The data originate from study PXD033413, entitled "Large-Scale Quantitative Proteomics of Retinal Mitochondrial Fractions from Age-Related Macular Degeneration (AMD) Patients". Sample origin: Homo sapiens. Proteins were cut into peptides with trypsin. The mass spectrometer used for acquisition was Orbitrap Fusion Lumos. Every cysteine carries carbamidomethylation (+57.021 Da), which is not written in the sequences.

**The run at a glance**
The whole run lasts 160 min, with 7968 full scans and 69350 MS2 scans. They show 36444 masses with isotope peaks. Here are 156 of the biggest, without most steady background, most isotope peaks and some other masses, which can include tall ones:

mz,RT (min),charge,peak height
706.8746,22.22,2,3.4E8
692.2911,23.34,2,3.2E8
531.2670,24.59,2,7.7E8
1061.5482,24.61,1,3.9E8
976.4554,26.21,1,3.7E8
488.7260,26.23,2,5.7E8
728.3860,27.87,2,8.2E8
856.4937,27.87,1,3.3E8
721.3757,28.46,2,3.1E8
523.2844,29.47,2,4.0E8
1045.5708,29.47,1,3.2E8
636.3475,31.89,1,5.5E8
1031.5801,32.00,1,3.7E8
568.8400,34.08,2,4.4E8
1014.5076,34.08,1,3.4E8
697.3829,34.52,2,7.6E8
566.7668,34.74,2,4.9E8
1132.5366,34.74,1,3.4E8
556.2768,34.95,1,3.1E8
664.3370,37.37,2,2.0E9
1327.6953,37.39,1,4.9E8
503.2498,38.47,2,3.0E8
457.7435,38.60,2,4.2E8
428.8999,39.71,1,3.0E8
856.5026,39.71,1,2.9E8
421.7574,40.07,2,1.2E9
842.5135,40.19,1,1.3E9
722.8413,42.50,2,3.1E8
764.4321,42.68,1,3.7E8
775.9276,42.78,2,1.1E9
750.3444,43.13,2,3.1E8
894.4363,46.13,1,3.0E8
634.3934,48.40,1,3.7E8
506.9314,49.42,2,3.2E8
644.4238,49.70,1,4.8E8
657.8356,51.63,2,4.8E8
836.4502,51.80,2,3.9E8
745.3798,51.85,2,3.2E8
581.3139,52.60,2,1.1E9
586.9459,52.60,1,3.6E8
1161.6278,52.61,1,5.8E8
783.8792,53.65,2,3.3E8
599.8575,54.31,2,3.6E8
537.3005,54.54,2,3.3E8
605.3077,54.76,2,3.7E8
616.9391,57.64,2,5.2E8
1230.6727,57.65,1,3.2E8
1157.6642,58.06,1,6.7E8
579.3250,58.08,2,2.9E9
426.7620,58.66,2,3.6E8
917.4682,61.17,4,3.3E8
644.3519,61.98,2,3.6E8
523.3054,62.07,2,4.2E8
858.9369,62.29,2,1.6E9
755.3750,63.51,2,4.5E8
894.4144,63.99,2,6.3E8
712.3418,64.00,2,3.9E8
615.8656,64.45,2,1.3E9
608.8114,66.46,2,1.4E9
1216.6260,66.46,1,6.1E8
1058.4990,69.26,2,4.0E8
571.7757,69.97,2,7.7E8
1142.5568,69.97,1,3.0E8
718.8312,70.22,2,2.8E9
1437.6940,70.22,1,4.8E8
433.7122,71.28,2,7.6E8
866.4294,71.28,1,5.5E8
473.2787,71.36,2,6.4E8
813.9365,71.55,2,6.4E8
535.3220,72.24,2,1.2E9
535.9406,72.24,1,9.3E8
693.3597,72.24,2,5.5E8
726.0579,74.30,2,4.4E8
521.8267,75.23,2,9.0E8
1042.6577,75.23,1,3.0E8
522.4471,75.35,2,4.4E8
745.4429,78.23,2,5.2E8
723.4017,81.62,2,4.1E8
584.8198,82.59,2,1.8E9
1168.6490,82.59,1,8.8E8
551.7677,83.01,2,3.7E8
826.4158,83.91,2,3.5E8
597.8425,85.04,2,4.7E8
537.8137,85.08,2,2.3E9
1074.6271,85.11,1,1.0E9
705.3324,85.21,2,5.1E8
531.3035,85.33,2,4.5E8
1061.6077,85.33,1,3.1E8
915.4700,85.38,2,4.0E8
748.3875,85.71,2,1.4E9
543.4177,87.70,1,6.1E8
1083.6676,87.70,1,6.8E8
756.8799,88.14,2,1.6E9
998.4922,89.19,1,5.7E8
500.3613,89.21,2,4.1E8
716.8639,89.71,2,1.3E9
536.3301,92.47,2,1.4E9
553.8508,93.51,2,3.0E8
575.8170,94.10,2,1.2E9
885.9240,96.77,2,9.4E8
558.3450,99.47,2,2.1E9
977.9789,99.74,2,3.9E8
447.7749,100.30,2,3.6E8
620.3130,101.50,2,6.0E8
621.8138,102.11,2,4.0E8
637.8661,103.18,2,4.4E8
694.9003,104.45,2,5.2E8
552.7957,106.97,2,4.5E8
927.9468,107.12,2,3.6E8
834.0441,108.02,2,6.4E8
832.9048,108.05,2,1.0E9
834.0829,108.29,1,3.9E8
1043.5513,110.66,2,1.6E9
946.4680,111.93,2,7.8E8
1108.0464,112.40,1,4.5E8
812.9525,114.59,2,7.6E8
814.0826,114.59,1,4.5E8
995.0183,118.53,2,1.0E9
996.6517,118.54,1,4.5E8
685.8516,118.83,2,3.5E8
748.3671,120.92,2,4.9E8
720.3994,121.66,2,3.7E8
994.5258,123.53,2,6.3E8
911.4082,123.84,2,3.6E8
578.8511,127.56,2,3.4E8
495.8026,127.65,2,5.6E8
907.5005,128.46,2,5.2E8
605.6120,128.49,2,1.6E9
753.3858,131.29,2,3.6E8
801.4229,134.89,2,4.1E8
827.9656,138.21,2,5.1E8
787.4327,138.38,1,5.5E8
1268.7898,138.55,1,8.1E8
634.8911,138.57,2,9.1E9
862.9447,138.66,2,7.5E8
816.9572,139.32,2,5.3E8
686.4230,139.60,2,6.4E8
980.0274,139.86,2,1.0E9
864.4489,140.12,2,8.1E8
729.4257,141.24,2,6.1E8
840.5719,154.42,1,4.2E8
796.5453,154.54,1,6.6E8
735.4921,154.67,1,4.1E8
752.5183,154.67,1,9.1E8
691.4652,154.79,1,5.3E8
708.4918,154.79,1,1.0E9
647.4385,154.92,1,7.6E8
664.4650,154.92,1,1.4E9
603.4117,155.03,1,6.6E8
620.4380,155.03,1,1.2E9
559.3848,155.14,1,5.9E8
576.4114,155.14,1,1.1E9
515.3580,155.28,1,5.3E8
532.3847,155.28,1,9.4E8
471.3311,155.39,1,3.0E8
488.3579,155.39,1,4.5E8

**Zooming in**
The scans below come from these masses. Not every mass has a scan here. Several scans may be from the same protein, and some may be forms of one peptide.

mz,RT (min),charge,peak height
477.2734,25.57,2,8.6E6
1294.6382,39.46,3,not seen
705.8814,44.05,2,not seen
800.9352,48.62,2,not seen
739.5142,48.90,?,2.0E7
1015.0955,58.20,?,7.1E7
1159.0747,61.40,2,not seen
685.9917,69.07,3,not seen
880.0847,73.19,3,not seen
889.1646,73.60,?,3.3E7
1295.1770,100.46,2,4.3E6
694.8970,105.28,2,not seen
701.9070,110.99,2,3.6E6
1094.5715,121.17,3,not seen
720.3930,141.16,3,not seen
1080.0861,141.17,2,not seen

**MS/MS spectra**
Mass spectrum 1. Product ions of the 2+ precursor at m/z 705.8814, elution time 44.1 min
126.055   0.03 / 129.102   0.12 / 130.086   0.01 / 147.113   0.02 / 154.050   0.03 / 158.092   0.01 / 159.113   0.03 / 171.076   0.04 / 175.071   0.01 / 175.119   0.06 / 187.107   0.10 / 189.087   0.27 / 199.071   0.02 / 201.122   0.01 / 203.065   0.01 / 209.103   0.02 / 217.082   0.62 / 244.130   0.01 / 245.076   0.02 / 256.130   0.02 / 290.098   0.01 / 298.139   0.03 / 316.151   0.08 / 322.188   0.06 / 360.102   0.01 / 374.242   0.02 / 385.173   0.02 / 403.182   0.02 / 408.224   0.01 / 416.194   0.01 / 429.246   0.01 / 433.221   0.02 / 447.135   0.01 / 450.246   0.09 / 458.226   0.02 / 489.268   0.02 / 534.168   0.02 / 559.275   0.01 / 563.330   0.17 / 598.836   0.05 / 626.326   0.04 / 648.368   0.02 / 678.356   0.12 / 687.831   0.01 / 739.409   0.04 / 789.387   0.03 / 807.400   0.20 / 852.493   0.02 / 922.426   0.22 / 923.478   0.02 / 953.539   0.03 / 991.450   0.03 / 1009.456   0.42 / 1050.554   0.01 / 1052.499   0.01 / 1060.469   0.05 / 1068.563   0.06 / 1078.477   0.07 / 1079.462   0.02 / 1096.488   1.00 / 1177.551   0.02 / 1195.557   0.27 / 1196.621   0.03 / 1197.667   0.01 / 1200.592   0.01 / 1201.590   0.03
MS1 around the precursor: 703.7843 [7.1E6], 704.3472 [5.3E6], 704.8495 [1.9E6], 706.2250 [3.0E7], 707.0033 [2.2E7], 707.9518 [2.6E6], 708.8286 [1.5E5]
Top hit: DVKDTILHDNLK, 90%
Peak labels: 129.102 -> y1-18 | 130.086 -> y1-17 | 147.113 -> y1 | 187.107 -> a2 | 374.242 -> y3 | 458.226 -> b4 | 489.268 -> y4 | 559.275 -> b5 | 598.836 -> y10^2 | 626.326 -> y5 | 648.368 -> y11^2 | 739.409 -> y6 | 852.493 -> y7 | 953.539 -> y8 | 1050.554 -> y9-18 | 1068.563 -> y9

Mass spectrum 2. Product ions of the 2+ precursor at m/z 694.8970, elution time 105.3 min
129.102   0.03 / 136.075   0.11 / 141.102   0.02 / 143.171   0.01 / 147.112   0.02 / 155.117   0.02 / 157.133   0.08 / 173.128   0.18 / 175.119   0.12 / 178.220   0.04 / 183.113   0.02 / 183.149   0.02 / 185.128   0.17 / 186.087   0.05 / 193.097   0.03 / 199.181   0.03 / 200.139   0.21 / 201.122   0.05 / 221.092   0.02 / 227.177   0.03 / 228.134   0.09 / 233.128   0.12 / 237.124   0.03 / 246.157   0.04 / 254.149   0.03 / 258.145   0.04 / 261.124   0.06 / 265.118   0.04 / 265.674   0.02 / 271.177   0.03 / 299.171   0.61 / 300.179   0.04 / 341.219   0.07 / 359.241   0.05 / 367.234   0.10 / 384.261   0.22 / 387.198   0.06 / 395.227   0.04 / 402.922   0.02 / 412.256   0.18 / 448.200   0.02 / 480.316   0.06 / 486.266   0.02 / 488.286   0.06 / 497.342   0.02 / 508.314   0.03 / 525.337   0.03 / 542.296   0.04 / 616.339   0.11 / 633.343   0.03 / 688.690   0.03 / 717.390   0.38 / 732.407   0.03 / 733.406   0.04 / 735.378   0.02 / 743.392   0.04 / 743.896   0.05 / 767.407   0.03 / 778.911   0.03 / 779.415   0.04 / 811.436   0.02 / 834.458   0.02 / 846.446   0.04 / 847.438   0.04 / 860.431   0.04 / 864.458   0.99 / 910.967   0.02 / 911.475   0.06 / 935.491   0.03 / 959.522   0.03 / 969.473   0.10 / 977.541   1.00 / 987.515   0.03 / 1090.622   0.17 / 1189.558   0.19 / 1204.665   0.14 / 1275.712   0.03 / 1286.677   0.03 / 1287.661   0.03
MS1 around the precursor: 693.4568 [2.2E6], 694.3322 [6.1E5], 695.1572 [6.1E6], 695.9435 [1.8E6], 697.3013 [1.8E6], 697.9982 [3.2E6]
Top hit: LANILFTQELAR, 99%
Peak labels: 157.133 -> a2 | 175.119 -> y1 | 185.128 -> b2 | 186.087 -> AN internal | 199.181 -> IL-28 internal | 200.139 -> NI-28 internal | 227.177 -> IL internal | 228.134 -> NI internal | 246.157 -> y2 | 271.177 -> a3 | 299.171 -> b3 | 341.219 -> NIL internal | 359.241 -> y3 | 384.261 -> a4 | 395.227 -> b4-17 | 412.256 -> b4 | 488.286 -> y4 | 497.342 -> a5 | 508.314 -> b5-17 | 525.337 -> b5 | 616.339 -> y5 | 717.390 -> y6 | 846.446 -> y7-18 | 847.438 -> y7-17 | 864.458 -> y7 | 959.522 -> y8-18 | 977.541 -> y8 | 1090.622 -> y9 | 1204.665 -> y10 | 1275.712 -> y11

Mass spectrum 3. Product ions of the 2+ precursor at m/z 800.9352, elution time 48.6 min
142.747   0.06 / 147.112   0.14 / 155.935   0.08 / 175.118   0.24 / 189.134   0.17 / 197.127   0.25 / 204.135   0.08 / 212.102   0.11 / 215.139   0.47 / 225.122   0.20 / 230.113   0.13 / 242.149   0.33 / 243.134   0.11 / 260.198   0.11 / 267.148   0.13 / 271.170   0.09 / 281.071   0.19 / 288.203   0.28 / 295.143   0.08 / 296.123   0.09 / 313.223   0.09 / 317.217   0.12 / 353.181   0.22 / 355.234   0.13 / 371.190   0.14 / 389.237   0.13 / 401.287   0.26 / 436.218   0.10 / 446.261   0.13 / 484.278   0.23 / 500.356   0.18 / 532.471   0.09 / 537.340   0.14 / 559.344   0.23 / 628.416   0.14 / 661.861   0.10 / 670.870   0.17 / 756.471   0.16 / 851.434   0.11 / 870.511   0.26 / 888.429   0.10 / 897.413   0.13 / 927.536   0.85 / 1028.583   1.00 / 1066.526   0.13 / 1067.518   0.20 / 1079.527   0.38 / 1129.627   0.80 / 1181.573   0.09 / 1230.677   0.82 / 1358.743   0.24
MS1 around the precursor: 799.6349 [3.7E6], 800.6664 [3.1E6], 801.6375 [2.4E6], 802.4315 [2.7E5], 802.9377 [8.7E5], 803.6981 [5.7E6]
Top hit: EIQTTTGNQQVLVR(me), 90%
Peak labels: 189.134 -> y1 | 212.102 -> QT-18 internal | 215.139 -> a2 | 225.122 -> b2-18 | 230.113 -> QT internal | 242.149 -> IQ internal | 243.134 -> b2 | 288.203 -> y2 | 353.181 -> b3-18 | 371.190 -> b3 | 401.287 -> y3 | 500.356 -> y4 | 628.416 -> y5 | 670.870 -> y12-18^2 | 756.471 -> y6 | 870.511 -> y7 | 927.536 -> y8 | 1028.583 -> y9 | 1129.627 -> y10 | 1230.677 -> y11 | 1358.743 -> y12

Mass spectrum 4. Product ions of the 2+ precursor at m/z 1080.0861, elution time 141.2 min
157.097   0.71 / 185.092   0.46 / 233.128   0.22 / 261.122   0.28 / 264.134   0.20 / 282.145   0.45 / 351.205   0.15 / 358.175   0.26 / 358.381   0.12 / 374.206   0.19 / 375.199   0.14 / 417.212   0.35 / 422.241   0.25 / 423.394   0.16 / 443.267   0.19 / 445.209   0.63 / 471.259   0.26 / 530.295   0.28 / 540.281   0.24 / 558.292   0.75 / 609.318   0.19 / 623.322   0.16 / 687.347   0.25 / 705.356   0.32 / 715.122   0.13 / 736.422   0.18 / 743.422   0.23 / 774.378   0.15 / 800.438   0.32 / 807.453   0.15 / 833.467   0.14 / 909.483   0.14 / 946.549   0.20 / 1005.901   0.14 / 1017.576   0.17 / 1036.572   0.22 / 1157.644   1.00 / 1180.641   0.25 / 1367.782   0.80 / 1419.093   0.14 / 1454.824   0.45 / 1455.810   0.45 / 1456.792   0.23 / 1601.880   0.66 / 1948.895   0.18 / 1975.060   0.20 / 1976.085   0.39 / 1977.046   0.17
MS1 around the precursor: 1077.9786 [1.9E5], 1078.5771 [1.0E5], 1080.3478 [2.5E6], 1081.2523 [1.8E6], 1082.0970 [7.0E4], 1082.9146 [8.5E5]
Top hit: SPPYIFSPIPFLGHAIAFGK, 99%
Peak labels: 157.097 -> a2 | 185.092 -> b2 | 233.128 -> PY-28 internal | 261.122 -> PY internal | 264.134 -> b3-18 | 282.145 -> b3 | 351.205 -> y3 | 358.175 -> PPY internal | 374.206 -> PYI internal | 417.212 -> a4 | 422.241 -> y4 | 445.209 -> b4 | 471.259 -> PPYI internal | 530.295 -> a5 | 540.281 -> b5-18 | 558.292 -> b5 | 687.347 -> b6-18 | 705.356 -> b6 | 743.422 -> y7 | 774.378 -> b7-18 | 800.438 -> y8 | 1036.572 -> y19^2 | 1157.644 -> y11 | 1367.782 -> y13 | 1454.824 -> y14 | 1601.880 -> y15 | 1975.060 -> y18

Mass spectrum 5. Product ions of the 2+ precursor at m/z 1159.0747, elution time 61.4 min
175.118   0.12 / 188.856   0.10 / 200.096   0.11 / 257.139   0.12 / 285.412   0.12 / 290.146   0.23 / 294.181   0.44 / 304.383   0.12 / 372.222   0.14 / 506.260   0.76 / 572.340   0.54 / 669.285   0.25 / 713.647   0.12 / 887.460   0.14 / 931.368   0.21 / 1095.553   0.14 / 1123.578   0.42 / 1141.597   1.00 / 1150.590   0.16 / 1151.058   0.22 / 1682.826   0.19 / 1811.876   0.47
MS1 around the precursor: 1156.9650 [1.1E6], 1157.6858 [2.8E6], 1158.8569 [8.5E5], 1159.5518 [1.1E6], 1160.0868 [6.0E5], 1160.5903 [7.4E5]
Top hit: IAEDDGKPRPAFSNALEPDFK, 90%
Peak labels: 294.181 -> y2 | 506.260 -> y4 | 887.460 -> y16^2 | 1150.590 -> b11 | 1682.826 -> b16 | 1811.876 -> b17

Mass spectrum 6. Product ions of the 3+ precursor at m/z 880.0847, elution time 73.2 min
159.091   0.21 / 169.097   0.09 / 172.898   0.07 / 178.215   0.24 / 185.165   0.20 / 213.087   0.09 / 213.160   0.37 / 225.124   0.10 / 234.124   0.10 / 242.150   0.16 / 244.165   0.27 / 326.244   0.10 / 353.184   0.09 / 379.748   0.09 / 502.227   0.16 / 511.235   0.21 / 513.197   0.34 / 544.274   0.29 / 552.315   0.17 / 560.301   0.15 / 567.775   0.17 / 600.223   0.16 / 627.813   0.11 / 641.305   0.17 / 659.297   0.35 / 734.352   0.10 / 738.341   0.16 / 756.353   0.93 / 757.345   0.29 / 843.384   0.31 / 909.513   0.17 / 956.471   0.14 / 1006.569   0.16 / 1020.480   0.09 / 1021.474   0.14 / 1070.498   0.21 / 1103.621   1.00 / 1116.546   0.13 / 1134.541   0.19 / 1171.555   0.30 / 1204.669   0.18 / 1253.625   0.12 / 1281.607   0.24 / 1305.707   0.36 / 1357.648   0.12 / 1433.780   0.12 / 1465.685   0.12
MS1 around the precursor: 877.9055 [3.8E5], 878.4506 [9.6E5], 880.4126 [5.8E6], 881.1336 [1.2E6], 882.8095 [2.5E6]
Top hit: FNGGGHINHSIFWTNLSPN(deam)GGGEPK, 90%
Peak labels: 159.091 -> imm(W) | 213.087 -> PN(deam) internal | 234.124 -> a2 | 244.165 -> y2 | 502.227 -> b10-18^2 | 511.235 -> b10^2 | 513.197 -> PN(deam)GGGE internal | 544.274 -> y6 | 567.775 -> b11^2 | 641.305 -> b12^2 | 659.297 -> y7 | 734.352 -> b13^2 | 738.341 -> y8-18 | 756.353 -> y8 | 843.384 -> y9 | 956.471 -> y10 | 1021.474 -> b10 | 1070.498 -> y11 | 1116.546 -> b11-18 | 1134.541 -> b11 | 1171.555 -> y12 | 1253.625 -> a12 | 1281.607 -> b12 | 1357.648 -> y13

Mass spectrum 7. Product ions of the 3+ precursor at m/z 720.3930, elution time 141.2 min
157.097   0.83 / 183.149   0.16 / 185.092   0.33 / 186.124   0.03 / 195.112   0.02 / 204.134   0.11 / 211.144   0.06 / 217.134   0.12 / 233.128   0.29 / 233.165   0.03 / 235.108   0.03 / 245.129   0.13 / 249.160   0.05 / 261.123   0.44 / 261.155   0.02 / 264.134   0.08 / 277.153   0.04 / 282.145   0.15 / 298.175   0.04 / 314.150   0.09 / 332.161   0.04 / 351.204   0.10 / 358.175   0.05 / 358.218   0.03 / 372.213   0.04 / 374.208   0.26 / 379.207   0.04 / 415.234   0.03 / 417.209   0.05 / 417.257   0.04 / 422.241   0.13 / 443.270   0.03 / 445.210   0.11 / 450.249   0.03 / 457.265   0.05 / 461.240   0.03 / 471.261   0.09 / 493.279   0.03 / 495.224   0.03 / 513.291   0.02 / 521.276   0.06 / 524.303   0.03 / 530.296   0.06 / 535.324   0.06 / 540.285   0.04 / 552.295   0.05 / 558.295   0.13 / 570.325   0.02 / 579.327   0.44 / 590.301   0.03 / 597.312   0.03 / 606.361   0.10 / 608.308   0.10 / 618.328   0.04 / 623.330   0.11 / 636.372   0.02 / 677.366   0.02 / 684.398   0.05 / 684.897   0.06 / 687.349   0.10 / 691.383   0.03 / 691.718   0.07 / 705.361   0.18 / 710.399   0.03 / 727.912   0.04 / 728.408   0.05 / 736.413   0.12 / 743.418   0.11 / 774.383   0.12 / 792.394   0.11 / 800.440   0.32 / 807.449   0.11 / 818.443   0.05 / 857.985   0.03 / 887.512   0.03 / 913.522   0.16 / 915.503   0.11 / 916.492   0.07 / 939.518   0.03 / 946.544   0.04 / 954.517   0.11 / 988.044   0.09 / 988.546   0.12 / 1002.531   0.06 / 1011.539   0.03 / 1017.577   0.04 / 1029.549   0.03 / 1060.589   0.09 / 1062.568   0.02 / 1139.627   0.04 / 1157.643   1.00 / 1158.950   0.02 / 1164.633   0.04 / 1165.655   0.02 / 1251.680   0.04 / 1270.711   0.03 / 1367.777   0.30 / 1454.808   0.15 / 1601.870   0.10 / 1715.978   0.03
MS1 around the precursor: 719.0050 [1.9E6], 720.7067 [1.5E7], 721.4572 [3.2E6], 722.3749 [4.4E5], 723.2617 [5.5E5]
The same neutral mass as scan 4, in a different charge state and at about the same time. Shared peaks include scan 4's y3, y4, y7, y8, y11, y13, y14 and y15.
Top hit: SPPYIFSPIPFLGHAIAFGK, 99%
Peak labels: 157.097 -> a2 | 183.149 -> PI-28 internal | 185.092 -> b2 | 186.124 -> y2-18 | 195.112 -> PP internal | 204.134 -> y2 | 211.144 -> PI internal | 217.134 -> PF-28 internal | 233.128 -> PY-28 internal | 235.108 -> FS internal | 245.129 -> PF internal | 249.160 -> YI-28 internal | 261.123 -> PY internal | 264.134 -> b3-18 | 277.153 -> YI internal | 282.145 -> b3 | 298.175 -> SPI internal | 314.150 -> FSP-18 internal | 332.161 -> FSP internal | 351.204 -> y3 | 358.175 -> PPY internal | 372.213 -> y7^2 | 374.208 -> PYI internal | 379.207 -> LGHA internal | 415.234 -> PFLG internal | 422.241 -> y4 | 445.210 -> b4 | 457.265 -> y9^2 | 471.261 -> PPYI internal | 521.276 -> PYIF internal | 530.296 -> a5 | 535.324 -> y5 | 540.285 -> b5-18 | 552.295 -> PFLGH internal | 558.295 -> b5 | 579.327 -> y11^2 | 606.361 -> y6 | 608.308 -> PYIFS internal | 618.328 -> PPYIF internal | 623.330 -> PFLGHA internal | 677.366 -> a6 | 684.398 -> y13^2 | 684.897 -> y13^2+i | 687.349 -> b6-18 | 691.383 -> y19^3 | 691.718 -> y19^3+i | 705.361 -> b6 | 727.912 -> y14^2 | 728.408 -> y14^2+i | 743.418 -> y7 | 774.383 -> b7-18 | 792.394 -> b7 | 800.440 -> y8 | 857.985 -> y16^2 | 913.522 -> y9 | 939.518 -> y17^2 | 988.044 -> y18^2 | 988.546 -> y18^2+i | 1002.531 -> b9 | 1060.589 -> y10 | 1157.643 -> y11 | 1270.711 -> y12 | 1367.777 -> y13 | 1454.808 -> y14 | 1601.870 -> y15

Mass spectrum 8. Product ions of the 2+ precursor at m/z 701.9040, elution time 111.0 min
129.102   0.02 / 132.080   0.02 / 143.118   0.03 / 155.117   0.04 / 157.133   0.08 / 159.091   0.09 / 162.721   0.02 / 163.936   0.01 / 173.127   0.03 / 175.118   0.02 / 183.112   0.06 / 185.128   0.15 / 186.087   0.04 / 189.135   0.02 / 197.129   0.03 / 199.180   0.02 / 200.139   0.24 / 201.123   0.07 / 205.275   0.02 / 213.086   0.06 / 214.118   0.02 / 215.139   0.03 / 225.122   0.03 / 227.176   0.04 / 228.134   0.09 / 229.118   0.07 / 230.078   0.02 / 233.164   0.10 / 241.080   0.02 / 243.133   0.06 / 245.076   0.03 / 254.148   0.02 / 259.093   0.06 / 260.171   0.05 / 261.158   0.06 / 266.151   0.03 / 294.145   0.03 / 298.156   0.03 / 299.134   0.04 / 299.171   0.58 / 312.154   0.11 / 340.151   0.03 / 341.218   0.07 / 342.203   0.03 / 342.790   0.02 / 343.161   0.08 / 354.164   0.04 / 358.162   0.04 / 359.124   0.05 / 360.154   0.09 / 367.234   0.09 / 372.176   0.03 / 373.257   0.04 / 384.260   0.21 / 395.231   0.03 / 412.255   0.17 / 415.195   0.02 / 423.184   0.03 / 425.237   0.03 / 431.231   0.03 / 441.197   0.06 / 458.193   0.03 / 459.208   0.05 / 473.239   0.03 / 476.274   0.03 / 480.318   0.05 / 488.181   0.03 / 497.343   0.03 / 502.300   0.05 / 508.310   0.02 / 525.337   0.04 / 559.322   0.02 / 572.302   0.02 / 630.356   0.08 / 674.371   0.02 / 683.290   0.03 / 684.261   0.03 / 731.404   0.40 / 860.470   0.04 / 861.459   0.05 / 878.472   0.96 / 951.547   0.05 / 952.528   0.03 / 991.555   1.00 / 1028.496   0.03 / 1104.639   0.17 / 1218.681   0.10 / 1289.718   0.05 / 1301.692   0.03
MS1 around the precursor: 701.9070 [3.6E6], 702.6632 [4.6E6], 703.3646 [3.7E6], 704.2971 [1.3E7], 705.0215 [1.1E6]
Relative to scan 2, this peptide measures about 14.01 Da heavier. Recurring here: scan 2's b2, b3, b4 and b5. Shifted by that mass: scan 2's y1 to 189.135, y2 to 260.171, y3 to 373.257, y4 to 502.300, y5 to 630.356.
Top hit: LANILFTQELAR(me), 85%
Peak labels: 157.133 -> a2 | 185.128 -> b2 | 186.087 -> AN internal | 189.135 -> y1 | 199.180 -> IL-28 internal | 200.139 -> NI-28 internal | 215.139 -> EL-28 internal | 225.122 -> EL-18 internal | 227.176 -> IL internal | 228.134 -> NI internal | 233.164 -> LF-28 internal | 243.133 -> EL internal | 260.171 -> y2 | 261.158 -> LF internal | 299.171 -> b3 | 341.218 -> NIL internal | 373.257 -> y3 | 384.260 -> a4 | 395.231 -> b4-17 | 412.255 -> b4 | 431.231 -> y7-17^2 | 497.343 -> a5 | 502.300 -> y4 | 508.310 -> b5-17 | 525.337 -> b5 | 630.356 -> y5 | 731.404 -> y6 | 878.472 -> y7 | 991.555 -> y8 | 1104.639 -> y9 | 1218.681 -> y10 | 1289.718 -> y11

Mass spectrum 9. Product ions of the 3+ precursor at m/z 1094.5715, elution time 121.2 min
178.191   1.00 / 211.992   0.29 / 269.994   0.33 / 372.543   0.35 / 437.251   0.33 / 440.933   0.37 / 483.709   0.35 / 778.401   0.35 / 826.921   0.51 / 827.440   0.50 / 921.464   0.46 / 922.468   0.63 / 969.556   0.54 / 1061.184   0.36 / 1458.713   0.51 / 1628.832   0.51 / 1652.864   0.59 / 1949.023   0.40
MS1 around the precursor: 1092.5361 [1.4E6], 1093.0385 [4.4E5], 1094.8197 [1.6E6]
Top hit: KGVPIIFADELDDSKPPPSSSMPLILQEEK isolated at M+1, 60%
Peak labels: 778.401 -> y14^2 | 826.921 -> y15^2 | 969.556 -> y8 | 1458.713 -> y13 | 1628.832 -> b15 | 1652.864 -> y15

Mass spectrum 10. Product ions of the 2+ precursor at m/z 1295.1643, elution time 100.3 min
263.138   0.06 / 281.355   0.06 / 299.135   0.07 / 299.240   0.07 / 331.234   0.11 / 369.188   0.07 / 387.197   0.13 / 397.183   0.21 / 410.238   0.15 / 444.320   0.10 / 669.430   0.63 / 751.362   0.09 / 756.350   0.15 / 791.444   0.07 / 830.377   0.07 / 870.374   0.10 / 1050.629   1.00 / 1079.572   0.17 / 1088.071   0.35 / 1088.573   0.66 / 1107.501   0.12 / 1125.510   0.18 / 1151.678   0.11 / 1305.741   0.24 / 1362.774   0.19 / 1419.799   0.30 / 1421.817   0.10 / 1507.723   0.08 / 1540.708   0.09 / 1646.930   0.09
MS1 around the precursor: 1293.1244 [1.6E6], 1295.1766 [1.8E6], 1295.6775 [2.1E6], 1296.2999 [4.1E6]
Top hit: GSGGGVPGGSETGGLGGPGTPGGGLPQLALK, 90%
Peak labels: 299.135 -> PGGS internal | 331.234 -> y3 | 397.183 -> b6-18 | 410.238 -> PQLA internal | 444.320 -> y4 | 669.430 -> y6 | 1050.629 -> y11 | 1079.572 -> y25-17^2 | 1088.071 -> y25^2 | 1088.573 -> y25^2+i | 1151.678 -> y12 | 1305.741 -> y14 | 1362.774 -> y15 | 1419.799 -> y16 | 1646.930 -> y19

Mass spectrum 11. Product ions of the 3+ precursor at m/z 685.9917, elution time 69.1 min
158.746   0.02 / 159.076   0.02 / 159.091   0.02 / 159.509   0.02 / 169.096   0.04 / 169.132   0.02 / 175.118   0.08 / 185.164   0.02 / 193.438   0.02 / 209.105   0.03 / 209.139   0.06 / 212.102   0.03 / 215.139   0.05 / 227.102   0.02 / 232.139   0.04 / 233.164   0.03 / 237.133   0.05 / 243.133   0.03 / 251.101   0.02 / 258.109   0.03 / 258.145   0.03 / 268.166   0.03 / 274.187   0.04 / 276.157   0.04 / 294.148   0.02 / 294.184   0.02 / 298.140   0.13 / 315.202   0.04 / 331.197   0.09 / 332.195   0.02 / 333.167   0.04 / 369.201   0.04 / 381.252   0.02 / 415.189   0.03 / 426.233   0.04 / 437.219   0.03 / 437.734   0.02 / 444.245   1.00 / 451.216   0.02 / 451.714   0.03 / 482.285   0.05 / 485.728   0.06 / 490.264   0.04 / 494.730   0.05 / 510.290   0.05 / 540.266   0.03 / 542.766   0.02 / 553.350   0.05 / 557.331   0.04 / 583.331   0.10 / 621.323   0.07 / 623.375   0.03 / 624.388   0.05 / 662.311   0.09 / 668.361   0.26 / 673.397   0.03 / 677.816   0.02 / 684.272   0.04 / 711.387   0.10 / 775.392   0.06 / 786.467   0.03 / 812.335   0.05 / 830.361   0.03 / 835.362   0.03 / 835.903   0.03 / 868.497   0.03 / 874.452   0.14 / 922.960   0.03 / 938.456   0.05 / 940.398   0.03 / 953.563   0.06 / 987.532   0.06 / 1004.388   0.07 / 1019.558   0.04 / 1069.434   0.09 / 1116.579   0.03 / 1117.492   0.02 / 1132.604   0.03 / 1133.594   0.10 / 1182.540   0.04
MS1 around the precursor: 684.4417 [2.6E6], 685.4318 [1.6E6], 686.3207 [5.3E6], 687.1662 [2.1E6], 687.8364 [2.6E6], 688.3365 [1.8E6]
Top hit: ADCSHLQQEIYQTLHGR, 99%
Peak labels: 159.076 -> a2 | 175.118 -> y1 | 232.139 -> y2 | 369.201 -> y3 | 437.734 -> y7^2 | 482.285 -> y4 | 583.331 -> y5 | 662.311 -> y16^3 | 684.272 -> b6 | 711.387 -> y6 | 812.335 -> b7 | 874.452 -> y7 | 940.398 -> b8 | 987.532 -> y8 | 1069.434 -> b9 | 1116.579 -> y9 | 1182.540 -> b10

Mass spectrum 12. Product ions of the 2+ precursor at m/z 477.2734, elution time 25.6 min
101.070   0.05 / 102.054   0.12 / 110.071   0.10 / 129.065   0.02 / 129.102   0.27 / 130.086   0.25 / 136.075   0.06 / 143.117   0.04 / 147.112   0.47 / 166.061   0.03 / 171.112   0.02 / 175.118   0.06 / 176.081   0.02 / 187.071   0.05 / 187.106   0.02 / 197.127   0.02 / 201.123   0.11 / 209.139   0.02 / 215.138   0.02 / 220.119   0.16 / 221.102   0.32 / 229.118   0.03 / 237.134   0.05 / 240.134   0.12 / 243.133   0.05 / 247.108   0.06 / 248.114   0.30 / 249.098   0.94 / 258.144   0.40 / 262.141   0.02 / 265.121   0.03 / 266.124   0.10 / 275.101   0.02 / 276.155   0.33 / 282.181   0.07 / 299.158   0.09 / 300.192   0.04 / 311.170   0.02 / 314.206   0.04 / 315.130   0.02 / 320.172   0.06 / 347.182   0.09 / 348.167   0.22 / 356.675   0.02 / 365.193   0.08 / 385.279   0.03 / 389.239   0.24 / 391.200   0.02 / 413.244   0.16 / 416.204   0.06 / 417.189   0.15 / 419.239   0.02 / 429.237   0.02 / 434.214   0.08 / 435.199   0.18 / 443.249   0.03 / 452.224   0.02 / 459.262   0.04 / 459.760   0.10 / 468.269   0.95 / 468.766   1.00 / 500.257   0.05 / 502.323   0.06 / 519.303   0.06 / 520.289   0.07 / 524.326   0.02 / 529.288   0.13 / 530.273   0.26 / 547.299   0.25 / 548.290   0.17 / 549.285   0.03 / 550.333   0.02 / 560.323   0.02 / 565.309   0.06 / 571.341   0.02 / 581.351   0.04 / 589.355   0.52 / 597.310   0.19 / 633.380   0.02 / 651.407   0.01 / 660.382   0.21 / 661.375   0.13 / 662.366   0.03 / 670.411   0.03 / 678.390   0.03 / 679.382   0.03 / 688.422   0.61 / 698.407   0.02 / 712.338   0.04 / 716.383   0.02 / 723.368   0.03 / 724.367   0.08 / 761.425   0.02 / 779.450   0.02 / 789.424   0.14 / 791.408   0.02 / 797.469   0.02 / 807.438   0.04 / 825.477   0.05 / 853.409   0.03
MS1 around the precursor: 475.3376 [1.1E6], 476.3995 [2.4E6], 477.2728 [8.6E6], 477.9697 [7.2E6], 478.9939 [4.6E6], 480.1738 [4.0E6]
Top hit: QHVSIIEK, 99%
Peak labels: 101.070 -> a1 | 102.054 -> imm(E) | 110.071 -> imm(H) | 129.102 -> y1-18 | 130.086 -> y1-17 | 147.112 -> y1 | 187.106 -> VS internal | 201.123 -> SI internal | 209.139 -> HV-28 internal | 215.138 -> IE-28 internal | 237.134 -> HV internal | 243.133 -> IE internal | 248.114 -> b2-18 | 249.098 -> b2-17 | 258.144 -> y2-18 | 266.124 -> b2 | 276.155 -> y2 | 282.181 -> VSI-18 internal | 300.192 -> VSI internal | 314.206 -> SII internal | 347.182 -> b3-18 | 348.167 -> b3-17 | 365.193 -> b3 | 389.239 -> y3 | 413.244 -> y7^2 | 434.214 -> b4-18 | 435.199 -> b4-17 | 443.249 -> SIIE internal | 452.224 -> b4 | 468.269 -> precursor-18^2 | 468.766 -> precursor-18^2+i | 502.323 -> y4 | 547.299 -> b5-18 | 565.309 -> b5 | 571.341 -> y5-18 | 589.355 -> y5 | 660.382 -> b6-18 | 670.411 -> y6-18 | 678.390 -> b6 | 688.422 -> y6 | 789.424 -> b7-18 | 807.438 -> b7 | 825.477 -> y7

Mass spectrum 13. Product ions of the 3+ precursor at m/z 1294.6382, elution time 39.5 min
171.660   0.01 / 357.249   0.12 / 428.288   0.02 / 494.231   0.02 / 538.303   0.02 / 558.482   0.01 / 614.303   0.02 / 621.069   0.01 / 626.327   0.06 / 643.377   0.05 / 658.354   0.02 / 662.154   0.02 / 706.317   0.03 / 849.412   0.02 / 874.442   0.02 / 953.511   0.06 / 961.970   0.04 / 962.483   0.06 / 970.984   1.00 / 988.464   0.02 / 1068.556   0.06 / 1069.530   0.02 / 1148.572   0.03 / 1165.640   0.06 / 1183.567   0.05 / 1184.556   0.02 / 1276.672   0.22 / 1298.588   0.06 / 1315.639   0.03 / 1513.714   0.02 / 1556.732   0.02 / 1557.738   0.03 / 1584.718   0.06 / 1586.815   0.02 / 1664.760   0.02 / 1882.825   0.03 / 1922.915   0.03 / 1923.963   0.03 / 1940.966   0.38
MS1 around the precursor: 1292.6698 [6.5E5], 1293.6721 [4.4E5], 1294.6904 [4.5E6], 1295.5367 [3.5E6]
Top hit: none found

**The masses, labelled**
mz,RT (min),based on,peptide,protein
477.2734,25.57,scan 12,QHVSIIEK,CYP51A1
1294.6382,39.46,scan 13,unknown,-
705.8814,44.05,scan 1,DVKDTILHDNLK,GNA13
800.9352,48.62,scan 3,EIQTTTGNQQVLVR(me),RDH11
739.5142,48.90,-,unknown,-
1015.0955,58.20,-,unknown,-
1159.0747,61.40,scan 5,IAEDDGKPRPAFSNALEPDFK,DAG1
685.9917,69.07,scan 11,ADCSHLQQEIYQTLHGR,TCTN3
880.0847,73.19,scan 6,FNGGGHINHSIFWTNLSPN(deam)GGGEPK,SOD2
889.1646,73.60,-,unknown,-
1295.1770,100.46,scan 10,GSGGGVPGGSETGGLGGPGTPGGGLPQLALK,PEX11B
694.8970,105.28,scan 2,LANILFTQELAR,RDH11
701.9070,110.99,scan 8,LANILFTQELAR(me),RDH11
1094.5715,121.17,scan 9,KGVPIIFADELDDSKPPPSSSMPLILQEEK isolated at M+1 (uncertain),"DAG1, if the peptide is right"
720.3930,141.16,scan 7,SPPYIFSPIPFLGHAIAFGK,CYP51A1
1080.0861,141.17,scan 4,SPPYIFSPIPFLGHAIAFGK,CYP51A1

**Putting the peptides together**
- Scans 2, 3 and 8: 2 peptides of Retinol dehydrogenase 11 (RDH11, Q8TC12). These scans cover residues 84-97 and 207-218 of its 318 residues.
- Scans 4, 7 and 12: 2 peptides of Lanosterol 14-alpha demethylase (CYP51A1, Q16850). These scans cover residues 66-85 and 176-183 of its 509 residues.